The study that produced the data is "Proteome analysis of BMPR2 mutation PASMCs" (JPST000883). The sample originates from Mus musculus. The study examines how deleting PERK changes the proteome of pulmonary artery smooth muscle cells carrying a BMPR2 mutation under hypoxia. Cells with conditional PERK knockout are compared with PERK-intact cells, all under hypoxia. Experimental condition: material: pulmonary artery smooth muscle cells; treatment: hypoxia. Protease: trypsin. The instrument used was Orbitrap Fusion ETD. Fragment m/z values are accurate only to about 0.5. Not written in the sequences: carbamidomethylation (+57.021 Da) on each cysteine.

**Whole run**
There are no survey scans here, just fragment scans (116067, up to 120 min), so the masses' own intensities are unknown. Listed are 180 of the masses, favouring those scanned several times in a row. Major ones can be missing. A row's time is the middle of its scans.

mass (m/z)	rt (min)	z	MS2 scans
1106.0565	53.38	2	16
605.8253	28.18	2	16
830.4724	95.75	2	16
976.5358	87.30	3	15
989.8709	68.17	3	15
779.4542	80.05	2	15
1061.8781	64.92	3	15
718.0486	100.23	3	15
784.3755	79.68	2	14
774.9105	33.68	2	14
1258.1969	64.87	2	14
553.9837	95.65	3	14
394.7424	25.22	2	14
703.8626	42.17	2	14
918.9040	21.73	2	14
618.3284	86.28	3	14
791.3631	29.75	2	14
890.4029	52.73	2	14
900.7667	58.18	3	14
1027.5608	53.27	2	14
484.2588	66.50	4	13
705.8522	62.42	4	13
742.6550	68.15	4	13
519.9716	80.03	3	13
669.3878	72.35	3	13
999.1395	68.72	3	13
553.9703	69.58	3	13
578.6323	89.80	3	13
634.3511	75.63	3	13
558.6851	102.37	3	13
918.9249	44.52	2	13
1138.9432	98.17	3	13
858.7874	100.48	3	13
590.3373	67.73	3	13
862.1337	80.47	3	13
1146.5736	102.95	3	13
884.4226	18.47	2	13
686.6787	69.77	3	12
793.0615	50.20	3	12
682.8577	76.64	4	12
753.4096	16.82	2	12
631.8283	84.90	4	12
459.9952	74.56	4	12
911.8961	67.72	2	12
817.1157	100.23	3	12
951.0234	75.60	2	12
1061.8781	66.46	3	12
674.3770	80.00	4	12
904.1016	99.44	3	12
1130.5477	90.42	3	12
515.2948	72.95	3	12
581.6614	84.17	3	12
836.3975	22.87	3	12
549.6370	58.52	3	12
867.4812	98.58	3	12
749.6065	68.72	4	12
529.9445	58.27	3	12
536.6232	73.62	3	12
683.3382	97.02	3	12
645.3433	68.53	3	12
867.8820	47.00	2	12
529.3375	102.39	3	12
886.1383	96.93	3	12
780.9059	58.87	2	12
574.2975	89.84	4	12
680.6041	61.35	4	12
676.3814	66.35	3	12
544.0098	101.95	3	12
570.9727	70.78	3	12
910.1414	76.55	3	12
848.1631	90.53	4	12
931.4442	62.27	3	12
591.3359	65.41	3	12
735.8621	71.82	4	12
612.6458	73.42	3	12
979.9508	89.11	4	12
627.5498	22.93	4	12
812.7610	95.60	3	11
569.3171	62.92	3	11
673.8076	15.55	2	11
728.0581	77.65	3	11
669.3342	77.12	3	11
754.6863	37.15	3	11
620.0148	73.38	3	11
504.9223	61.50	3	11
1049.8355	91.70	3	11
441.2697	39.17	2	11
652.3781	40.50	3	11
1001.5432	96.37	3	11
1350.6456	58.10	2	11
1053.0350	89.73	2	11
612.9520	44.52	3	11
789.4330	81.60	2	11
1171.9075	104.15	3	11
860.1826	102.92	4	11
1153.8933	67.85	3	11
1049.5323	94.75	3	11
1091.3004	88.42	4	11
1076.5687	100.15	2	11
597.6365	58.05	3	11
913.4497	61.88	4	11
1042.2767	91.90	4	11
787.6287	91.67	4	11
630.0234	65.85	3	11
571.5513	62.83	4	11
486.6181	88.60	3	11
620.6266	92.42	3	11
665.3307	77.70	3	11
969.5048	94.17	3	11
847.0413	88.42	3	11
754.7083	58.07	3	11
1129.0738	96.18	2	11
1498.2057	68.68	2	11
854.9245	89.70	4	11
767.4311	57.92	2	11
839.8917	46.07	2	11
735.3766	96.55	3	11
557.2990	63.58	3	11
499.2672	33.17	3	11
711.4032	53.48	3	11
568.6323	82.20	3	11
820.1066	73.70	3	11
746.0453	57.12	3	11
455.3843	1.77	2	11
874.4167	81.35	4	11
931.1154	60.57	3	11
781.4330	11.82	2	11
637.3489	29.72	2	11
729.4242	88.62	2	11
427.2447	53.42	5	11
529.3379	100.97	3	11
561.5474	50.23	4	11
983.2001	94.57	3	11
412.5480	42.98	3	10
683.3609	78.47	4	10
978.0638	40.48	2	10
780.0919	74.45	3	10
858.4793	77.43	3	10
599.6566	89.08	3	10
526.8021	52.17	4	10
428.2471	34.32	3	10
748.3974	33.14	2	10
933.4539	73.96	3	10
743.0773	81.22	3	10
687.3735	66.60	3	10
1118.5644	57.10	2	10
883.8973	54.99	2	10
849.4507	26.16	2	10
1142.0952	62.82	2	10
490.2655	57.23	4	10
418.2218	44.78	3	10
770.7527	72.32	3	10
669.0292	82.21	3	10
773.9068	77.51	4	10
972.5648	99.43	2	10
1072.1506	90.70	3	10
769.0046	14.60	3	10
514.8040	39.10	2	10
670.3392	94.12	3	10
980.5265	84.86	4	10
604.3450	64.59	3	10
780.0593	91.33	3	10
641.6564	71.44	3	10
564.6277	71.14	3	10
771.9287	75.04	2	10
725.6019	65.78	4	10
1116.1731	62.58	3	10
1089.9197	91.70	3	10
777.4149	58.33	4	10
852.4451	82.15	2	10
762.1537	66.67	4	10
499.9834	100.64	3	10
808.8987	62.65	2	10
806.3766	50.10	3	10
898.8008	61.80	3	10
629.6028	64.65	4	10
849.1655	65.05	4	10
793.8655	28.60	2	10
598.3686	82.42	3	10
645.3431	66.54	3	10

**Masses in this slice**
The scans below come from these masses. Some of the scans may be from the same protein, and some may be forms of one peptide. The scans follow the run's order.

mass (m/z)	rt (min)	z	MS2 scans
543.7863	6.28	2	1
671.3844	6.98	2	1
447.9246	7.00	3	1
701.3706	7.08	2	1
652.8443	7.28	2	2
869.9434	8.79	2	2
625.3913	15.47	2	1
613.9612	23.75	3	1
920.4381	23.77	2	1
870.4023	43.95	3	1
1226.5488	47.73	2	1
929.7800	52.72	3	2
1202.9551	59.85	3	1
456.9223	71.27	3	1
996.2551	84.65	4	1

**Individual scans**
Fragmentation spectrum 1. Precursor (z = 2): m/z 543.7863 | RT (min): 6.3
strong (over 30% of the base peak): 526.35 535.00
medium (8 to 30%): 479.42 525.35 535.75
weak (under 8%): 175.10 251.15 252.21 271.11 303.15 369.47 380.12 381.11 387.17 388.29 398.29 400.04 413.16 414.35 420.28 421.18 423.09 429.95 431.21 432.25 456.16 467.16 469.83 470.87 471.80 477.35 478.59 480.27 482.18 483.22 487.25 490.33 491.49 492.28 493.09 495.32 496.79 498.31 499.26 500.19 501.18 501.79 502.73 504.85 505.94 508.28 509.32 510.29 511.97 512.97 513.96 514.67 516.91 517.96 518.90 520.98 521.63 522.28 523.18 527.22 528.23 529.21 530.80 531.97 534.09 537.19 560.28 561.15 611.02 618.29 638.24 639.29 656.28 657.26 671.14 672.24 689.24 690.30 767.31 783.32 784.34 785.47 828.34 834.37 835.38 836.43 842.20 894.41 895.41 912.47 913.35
Peak labels:
* 431.21 = y3 +QQR
* 560.28 = y4 +E
* 689.24 = y5 +E
* 479.42 = y7^2+ +LR
* 527.22 = b4
* 656.28 = b5 +E
* 784.34 = b6 +Q
* 912.47 = b7 +Q
* 509.32 = b4-H2O
* 639.29 = b5-NH3
* 499.26 = a4
* 535.00 = p-H2O^2+
* 535.75 = p-NH3^2+
* 432.25 = y3 iso1
* 528.23 = b4 iso1
* 657.26 = b5 iso1
* 690.30 = y5 iso1
* 913.35 = b7 iso1
Best candidate: QLREEQQR
Estimated probability: 0.99
Source protein: Plectin (Plec, Q9QXS1)

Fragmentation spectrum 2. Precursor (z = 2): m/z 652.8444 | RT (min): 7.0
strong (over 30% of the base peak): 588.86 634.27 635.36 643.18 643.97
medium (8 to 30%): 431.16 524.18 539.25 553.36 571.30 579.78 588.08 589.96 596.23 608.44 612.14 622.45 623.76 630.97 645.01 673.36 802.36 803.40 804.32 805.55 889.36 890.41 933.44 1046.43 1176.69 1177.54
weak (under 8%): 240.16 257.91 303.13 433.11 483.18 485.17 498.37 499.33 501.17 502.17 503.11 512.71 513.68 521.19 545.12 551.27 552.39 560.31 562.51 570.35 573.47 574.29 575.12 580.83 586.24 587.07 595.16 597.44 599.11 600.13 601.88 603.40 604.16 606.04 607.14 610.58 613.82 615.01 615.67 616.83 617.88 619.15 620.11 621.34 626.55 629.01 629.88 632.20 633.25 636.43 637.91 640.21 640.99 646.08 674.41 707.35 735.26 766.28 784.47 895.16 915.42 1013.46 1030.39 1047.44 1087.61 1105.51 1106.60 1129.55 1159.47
Peak labels:
* 431.16 = y3 +RQK
* 560.31 = y4 +E
* 673.36 = y5 +L
* 802.36 = y6 +E
* 889.36 = y7 +S
* 1105.51 = y9 +SE
* 553.36 = y9^2+
* 1176.69 = y10 +A
* 588.86 = y10^2+
* 1030.39 = b9
* 1159.47 = y10-NH3
* 485.17 = b5-H2O
* 1013.46 = b9-NH3
* 579.78 = b10^2+ or y10-H2O^2+
* 643.97 = p-H2O^2+
* 674.41 = y5 iso1
* 890.41 = y7 iso1
Best candidate: KASESELERQK
Estimated probability: 0.99
Source protein: Plectin (Plec, Q9QXS1)

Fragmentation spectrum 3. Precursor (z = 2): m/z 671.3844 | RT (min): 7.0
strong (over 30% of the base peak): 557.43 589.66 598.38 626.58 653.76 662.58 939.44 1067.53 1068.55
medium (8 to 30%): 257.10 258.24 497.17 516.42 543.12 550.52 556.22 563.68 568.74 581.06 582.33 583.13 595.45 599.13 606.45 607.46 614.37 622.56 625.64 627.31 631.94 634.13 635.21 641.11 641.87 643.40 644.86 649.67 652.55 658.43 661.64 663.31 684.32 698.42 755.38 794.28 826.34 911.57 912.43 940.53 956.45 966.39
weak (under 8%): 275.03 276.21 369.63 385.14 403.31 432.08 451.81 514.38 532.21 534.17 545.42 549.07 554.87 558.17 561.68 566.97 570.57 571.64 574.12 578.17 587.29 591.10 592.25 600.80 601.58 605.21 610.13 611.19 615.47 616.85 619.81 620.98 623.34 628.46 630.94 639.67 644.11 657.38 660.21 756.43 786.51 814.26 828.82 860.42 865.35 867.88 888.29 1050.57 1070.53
Peak labels:
* 275.03 = y2 +QK
* 403.31 = y3 +K
* 516.42 = y4 +L
* 587.29 = y5 +A
* 658.43 = y6 +A
* 786.51 = y7 +Q
* 556.22 = b5
* 684.32 = b6 +Q
* 755.38 = b7 +A
* 826.34 = b8 +A
* 939.44 = b9 +L
* 1067.53 = b10 +K
* 598.38 = b11^2+ +Q
* 257.10 = y2-H2O
* 1050.57 = b10-NH3
* 662.58 = p-H2O^2+
* 756.43 = b7 iso1
* 940.53 = b9 iso1
* 1068.55 = b10 iso1
Best candidate: RAQAEQAALKQK
Estimated probability: 0.99
Source protein: Plectin (Plec, Q9QXS1)

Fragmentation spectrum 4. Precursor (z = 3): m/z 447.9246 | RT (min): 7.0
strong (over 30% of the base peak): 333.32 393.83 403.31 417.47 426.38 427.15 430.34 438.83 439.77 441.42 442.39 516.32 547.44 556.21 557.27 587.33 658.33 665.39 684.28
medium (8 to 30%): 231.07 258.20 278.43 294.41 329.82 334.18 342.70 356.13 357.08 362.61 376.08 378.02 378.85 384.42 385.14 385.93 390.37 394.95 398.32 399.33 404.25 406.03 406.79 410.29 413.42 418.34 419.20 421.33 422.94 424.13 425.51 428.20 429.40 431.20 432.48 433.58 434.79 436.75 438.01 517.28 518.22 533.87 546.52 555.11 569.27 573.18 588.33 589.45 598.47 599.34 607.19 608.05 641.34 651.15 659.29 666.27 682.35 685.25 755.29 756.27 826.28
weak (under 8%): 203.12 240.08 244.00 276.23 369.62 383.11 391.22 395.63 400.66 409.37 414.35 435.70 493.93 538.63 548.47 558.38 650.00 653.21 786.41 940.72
The same neutral mass as scan 3, at another charge and at about the same time. Shared peaks include that scan's b7, b8, b11^2+, y3, y4, y5, y6 and y7.
Peak labels:
* 403.31 = y3 +KQK
* 516.32 = y4 +L
* 587.33 = y5 +A
* 658.33 = y6 +A
* 786.41 = y7 +Q
* 393.83 = y7^2+
* 493.93 = y9^2+ +AE
* 356.13 = b3 +RAQ
* 427.15 = b4 +A
* 556.21 = b5 +E
* 684.28 = b6 +Q
* 342.70 = b6^2+
* 755.29 = b7 +A
* 826.28 = b8 +A
* 598.47 = b11^2+ +LKQ
* 329.82 = y6^2+ or y9^3+
* 404.25 = y3 iso1
* 517.28 = y4 iso1
* 588.33 = y5 iso1
* 659.29 = y6 iso1
* 685.25 = b6 iso1
Best candidate: RAQAEQAALKQK
Estimated probability: 0.99
Source protein: Plectin (Plec, Q9QXS1)

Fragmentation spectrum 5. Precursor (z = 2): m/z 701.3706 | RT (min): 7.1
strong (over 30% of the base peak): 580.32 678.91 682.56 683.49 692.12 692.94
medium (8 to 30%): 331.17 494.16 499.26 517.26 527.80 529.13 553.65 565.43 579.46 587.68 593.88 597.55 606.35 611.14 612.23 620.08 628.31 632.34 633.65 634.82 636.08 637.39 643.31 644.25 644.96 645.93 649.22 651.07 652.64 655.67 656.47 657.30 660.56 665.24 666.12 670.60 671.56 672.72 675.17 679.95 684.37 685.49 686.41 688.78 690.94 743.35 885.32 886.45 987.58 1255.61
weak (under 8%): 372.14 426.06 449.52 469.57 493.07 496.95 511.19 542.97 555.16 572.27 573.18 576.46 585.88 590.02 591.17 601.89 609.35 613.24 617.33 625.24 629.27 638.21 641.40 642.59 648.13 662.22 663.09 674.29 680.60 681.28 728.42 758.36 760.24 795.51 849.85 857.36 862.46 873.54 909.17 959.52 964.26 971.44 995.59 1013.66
Peak labels:
* 517.26 = y4
* 632.34 = y5 +D
* 873.54 = y7 +IQ
* 987.58 = y8 +N
* 580.32 = y10^2+ +GD
* 644.96 = y11^2+ +E
* 529.13 = b5
* 885.32 = b8 +IQD
* 1255.61 = b11 +KNK
* 499.26 = y4-H2O
* 743.35 = y6-NH3
* 511.19 = b5-H2O
* 625.24 = b6-NH3
* 857.36 = a8
* 692.12 = p-H2O^2+
Best candidate: LEGDNIQDKNKK
Estimated probability: 0.99
Source protein: Staphylococcal nuclease domain-containing protein 1 (Snd1, Q78PY7)

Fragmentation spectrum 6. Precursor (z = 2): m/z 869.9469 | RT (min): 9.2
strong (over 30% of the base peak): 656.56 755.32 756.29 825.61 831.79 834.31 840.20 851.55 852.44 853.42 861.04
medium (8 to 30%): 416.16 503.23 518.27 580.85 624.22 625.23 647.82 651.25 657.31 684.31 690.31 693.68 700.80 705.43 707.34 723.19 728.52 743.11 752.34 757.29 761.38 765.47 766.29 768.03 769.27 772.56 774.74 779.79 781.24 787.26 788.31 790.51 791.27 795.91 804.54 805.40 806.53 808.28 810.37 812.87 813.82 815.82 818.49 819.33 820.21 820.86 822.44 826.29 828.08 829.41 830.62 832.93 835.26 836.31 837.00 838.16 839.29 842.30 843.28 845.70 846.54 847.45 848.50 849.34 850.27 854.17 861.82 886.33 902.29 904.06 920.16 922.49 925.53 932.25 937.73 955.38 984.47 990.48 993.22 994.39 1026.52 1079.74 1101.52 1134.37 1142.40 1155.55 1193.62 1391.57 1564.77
Peak labels:
* 755.32 = y7
* 955.38 = y9 +AE
* 1026.52 = y10 +A
* 1155.55 = y11 +E
* 656.56 = y12^2+ +R
* 984.47 = b9
* 1564.77 = b15
* 1193.62 = b12-H2O
* 861.04 = p-H2O^2+
Best candidate: LAKDREAAEGLGSHER
Estimated probability: 0.90
Source protein: Calpain-2 catalytic subunit (Capn2, O08529)

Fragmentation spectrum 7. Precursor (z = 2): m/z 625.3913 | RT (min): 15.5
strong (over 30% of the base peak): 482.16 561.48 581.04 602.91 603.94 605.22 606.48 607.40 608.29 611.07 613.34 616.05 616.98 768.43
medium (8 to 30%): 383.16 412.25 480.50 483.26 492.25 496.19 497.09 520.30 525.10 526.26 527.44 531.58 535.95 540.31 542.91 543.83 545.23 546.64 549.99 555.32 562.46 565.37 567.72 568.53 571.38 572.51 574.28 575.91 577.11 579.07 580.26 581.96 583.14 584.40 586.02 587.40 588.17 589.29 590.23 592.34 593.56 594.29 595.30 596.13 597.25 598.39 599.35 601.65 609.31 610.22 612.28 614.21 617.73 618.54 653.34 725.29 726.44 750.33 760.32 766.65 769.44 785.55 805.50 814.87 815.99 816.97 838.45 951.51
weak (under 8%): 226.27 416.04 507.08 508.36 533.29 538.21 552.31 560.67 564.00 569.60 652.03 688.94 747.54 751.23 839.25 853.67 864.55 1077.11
Peak labels:
* 482.16 = y4
* 597.25 = y5 +D
* 725.29 = y6 +K
* 838.45 = y7 +L
* 951.51 = y8 +I
* 561.48 = y10^2+ +GL
* 412.25 = b4
* 653.34 = b6 +LK
* 768.43 = b7 +D
* 552.31 = y10-H2O^2+
* 508.36 = b5-NH3
* 616.05 = p-H2O^2+
* 483.26 = y4 iso1
* 769.44 = b7 iso1
* 839.25 = y7 iso1
Best candidate: KGLILKDHGIR
Estimated probability: 0.99
Source protein: Plectin (Plec, Q9QXS1)

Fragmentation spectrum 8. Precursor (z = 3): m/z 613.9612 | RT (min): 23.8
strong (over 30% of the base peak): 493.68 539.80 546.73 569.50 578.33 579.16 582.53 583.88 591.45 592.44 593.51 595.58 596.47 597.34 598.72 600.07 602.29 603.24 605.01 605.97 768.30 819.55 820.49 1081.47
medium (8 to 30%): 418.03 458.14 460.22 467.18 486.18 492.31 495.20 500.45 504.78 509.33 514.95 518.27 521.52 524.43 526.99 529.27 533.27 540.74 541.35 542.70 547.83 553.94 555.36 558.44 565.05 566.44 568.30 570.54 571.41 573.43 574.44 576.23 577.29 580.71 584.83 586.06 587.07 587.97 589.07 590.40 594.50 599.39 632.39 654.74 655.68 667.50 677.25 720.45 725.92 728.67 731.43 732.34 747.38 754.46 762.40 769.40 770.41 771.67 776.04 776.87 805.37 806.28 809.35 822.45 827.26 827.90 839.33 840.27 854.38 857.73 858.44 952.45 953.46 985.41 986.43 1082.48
Peak labels:
* 578.33 = y5
* 677.25 = y6 +V
* 805.37 = y8 +GA
* 587.97 = y11^2+ +KLQ
* 776.04 = y14^2+ +CDT
* 819.55 = y15^2+ +S
* 565.05 = b5
* 518.27 = b9^2+
* 582.53 = b11^2+ +GA
* 546.73 = b10^2+ or y15^3+
Best candidate: TTSCDTKLQGAVCGVSR
Estimated probability: 0.90
Source protein: C-type mannose receptor 2 (Mrc2, Q64449)

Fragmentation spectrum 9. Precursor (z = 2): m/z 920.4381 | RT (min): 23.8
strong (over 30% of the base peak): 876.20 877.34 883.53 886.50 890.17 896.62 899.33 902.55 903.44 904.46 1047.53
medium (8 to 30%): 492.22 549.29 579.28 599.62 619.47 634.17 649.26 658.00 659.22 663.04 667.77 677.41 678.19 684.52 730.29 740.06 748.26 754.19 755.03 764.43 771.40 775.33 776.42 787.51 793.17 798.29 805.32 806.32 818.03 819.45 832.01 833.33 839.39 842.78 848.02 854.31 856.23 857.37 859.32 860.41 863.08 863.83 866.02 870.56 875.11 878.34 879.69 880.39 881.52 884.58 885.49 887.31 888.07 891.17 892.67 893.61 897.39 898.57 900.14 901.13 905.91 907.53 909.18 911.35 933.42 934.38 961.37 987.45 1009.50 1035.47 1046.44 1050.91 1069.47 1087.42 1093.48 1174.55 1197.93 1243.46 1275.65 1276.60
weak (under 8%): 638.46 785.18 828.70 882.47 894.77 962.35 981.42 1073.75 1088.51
Peak labels:
* 677.41 = y6
* 748.26 = y7 +A
* 805.32 = y8 +G
* 933.42 = y9 +Q
* 1046.44 = y10 +L
* 1174.55 = y11 +K
* 1275.65 = y12 +T
* 907.53 = b8
* 1035.47 = b9 +Q
* 934.38 = y9 iso1
* 1276.60 = y12 iso1
Best candidate: TTSCDTKLQGAVCGVSR
Estimated probability: 0.90
Source protein: C-type mannose receptor 2 (Mrc2, Q64449)

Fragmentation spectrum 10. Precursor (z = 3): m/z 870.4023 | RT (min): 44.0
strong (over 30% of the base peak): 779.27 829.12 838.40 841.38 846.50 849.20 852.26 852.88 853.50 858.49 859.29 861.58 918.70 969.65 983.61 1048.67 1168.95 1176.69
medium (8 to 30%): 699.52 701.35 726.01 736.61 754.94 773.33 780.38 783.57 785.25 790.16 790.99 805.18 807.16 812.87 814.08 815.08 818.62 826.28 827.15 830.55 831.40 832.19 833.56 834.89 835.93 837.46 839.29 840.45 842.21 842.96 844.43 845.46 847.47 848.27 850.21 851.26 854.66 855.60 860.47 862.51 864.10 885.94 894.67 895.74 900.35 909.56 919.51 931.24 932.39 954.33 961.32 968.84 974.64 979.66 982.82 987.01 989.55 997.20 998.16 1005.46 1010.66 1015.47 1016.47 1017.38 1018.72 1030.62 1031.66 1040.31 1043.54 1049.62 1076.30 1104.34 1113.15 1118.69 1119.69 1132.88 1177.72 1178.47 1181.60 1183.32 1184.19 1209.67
Peak labels:
* 726.01 = y12^2+
* 918.70 = y15^2+ +QEK
* 1048.67 = y17^2+ +ME
* 1176.69 = y19^2+ +QQ
* 830.55 = b13^2+
Best candidate: QQQQMEQEKQELMASMEEARR selected as M+1
Estimated probability: 0.95
Source protein: Plectin (Plec, Q9QXS1)

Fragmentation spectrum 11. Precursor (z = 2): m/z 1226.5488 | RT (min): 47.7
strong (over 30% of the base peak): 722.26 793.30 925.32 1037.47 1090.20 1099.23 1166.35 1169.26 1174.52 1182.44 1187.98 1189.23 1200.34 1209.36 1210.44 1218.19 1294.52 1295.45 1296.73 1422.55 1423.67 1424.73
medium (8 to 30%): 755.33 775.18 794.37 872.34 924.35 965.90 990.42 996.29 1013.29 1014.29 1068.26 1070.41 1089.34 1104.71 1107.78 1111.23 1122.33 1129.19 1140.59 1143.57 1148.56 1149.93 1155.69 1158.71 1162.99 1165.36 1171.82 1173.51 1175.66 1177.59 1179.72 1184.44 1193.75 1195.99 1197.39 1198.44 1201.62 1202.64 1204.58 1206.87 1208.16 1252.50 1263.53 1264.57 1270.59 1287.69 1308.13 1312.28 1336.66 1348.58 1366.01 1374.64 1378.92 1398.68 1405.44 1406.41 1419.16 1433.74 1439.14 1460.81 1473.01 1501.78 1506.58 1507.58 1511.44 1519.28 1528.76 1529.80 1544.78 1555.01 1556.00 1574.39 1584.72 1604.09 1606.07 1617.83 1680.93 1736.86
Peak labels:
* 722.26 = y6
* 793.30 = y7 +A
* 924.35 = y8 +M
* 1037.47 = y9 +L
* 1166.35 = y10 +E
* 1294.52 = y11 +Q
* 1422.55 = y12 +K
* 1528.76 = b12
* 755.33 = b6-H2O
* 1013.29 = b8-NH3
* 794.37 = y7 iso1
* 1295.45 = y11 iso1
* 1529.80 = b12 iso1
Best candidate: QQQQMEQEKQELMASMEEAR
Estimated probability: 0.90
Source protein: Plectin (Plec, Q9QXS1)

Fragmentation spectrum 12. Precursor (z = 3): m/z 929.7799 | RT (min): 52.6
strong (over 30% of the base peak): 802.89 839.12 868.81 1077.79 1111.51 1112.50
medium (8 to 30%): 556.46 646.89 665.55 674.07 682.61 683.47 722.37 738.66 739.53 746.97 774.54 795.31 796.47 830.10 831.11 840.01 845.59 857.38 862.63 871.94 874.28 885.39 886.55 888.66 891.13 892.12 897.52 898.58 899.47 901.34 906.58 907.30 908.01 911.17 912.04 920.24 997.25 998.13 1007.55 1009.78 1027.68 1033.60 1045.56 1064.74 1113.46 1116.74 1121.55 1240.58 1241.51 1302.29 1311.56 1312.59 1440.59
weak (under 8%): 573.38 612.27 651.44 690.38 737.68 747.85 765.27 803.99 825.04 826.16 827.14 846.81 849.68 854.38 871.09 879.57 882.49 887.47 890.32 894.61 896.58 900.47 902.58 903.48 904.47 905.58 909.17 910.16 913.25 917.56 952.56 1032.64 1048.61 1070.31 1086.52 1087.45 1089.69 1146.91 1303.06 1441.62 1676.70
Peak labels:
* 722.37 = y6
* 885.39 = y7 +Y
* 1111.51 = y9 +PE
* 556.46 = y9^2+
* 1240.58 = y10 +E
* 1311.56 = y11 +A
* 1440.59 = y12 +E
* 891.13 = y16^2+
* 997.25 = y18^2+ +PD
* 1032.64 = y19^2+ +A
* 1302.29 = y24^2+
* 868.81 = y24^3+
* 795.31 = b8
* 1007.55 = b10 +PD
* 774.54 = b16^2+
* 1676.70 = b17 +E
* 839.12 = b17^2+
* 1033.60 = b20^2+ +PEY
* 796.47 = b8 iso1
* 886.55 = y7 iso1
* 1112.50 = y9 iso1
* 1241.51 = y10 iso1
* 1312.59 = y11 iso1
* 1441.62 = y12 iso1
Best candidate: ALPNGRDAPDGPSVEAEPEYTFEGLR
Estimated probability: 0.99
Source protein: Plectin (Plec, Q9QXS1)

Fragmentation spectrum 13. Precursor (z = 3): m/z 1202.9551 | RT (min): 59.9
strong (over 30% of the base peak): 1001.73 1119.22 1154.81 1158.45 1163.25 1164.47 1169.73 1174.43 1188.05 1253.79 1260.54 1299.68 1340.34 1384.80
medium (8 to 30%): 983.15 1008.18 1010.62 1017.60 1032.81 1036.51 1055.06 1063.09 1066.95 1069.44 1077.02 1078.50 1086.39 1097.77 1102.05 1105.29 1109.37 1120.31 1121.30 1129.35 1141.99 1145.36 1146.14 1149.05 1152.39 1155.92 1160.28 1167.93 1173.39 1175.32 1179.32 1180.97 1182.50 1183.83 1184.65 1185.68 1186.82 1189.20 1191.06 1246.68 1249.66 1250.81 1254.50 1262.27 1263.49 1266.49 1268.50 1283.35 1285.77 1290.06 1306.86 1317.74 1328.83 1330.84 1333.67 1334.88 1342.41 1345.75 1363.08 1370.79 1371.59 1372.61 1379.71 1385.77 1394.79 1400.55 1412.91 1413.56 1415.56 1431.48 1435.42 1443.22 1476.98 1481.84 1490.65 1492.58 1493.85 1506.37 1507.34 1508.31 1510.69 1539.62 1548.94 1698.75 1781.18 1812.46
Peak labels:
* 1299.68 = y12
* 1370.79 = y13 +A
* 1698.75 = y16 +EAQ
* 1539.62 = b14
* 1119.22 = b20^2+
* 1154.81 = b21^2+ +A
* 1055.06 = b19^2+ or y28^3+
Best candidate: STQGAEEVLKTHEEQLKEAQAVPATLQELEATK
Estimated probability: 0.90
Source protein: Plectin (Plec, Q9QXS1)

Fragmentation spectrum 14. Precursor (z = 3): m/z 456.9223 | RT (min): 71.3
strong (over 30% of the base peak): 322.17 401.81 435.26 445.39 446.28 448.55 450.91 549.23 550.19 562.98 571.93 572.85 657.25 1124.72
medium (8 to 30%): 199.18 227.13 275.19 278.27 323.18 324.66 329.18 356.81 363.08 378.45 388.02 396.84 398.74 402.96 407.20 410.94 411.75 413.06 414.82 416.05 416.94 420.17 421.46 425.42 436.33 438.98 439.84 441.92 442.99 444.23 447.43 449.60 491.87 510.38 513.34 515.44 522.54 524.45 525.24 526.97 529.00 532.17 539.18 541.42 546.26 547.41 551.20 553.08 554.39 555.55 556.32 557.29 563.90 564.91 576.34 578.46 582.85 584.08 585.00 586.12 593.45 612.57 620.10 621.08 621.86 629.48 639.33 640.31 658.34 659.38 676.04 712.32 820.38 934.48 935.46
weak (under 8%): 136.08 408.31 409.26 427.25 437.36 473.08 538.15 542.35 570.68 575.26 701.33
Peak labels:
* 322.17 = y2 +FR
* 435.26 = y3 +L
* 549.23 = y4 +N
* 275.19 = y4^2+
* 712.32 = y5 +Y
* 356.81 = y5^2+
* 407.20 = y6^2+ +T
* 571.93 = y9^2+ +SLE
* 227.13 = b2 +II
* 427.25 = b4 +SL
* 556.32 = b5 +E
* 657.25 = b6 +T
* 329.18 = b6^2+
* 820.38 = b7 +Y
* 410.94 = b7^2+
* 934.48 = b8 +N
* 524.45 = b9^2+ +L
* 639.33 = b6-H2O
* 401.81 = b7-H2O^2+
* 199.18 = a2
* 450.91 = p-H2O^3+
* 136.08 = immonium Y
* 557.29 = b5 iso1
* 658.34 = b6 iso1
* 935.46 = b8 iso1
Best candidate: IISLETYNLFR
Estimated probability: 0.99
Source protein: Plectin (Plec, Q9QXS1)

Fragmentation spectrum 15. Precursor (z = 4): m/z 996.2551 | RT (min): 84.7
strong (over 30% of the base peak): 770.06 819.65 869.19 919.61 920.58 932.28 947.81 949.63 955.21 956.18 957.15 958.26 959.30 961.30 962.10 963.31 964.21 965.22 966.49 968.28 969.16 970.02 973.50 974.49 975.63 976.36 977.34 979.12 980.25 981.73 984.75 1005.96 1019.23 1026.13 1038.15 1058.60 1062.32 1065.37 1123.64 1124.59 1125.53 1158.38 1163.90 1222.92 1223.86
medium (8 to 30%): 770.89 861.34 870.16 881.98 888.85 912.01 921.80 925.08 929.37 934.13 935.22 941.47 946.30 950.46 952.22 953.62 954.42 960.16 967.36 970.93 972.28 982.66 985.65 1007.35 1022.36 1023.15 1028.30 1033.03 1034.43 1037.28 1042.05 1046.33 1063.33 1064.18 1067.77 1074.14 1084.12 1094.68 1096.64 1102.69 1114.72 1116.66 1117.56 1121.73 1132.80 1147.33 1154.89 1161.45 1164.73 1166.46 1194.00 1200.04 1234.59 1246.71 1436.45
Peak labels: none
Best candidate: unassigned

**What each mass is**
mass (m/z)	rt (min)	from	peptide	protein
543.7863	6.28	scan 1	QLREEQQR	Plec
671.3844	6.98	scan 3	RAQAEQAALKQK	Plec
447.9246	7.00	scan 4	RAQAEQAALKQK	Plec
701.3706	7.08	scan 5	LEGDNIQDKNKK	Snd1
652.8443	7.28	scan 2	KASESELERQK	Plec
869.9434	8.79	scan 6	LAKDREAAEGLGSHER	Capn2
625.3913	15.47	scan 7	KGLILKDHGIR	Plec
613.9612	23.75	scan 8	TTSCDTKLQGAVCGVSR	Mrc2
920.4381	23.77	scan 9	TTSCDTKLQGAVCGVSR	Mrc2
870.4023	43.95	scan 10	QQQQMEQEKQELMASMEEARR selected as M+1	Plec
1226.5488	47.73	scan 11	QQQQMEQEKQELMASMEEAR	Plec
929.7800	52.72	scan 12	ALPNGRDAPDGPSVEAEPEYTFEGLR	Plec
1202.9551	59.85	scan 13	STQGAEEVLKTHEEQLKEAQAVPATLQELEATK	Plec
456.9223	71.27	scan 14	IISLETYNLFR	Plec
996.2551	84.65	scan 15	not assigned	-

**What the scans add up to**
- Scans 1, 2, 3, 4, 7, 10, 11, 12, 13 and 14: 9 peptides of Plectin (Plec, Q9QXS1). These scans cover residues 1242-1274, 2045-2055, 2294-2305, 2674-2702, 2769-2794, 3801-3811 and 4175-4185 of its 4691 residues.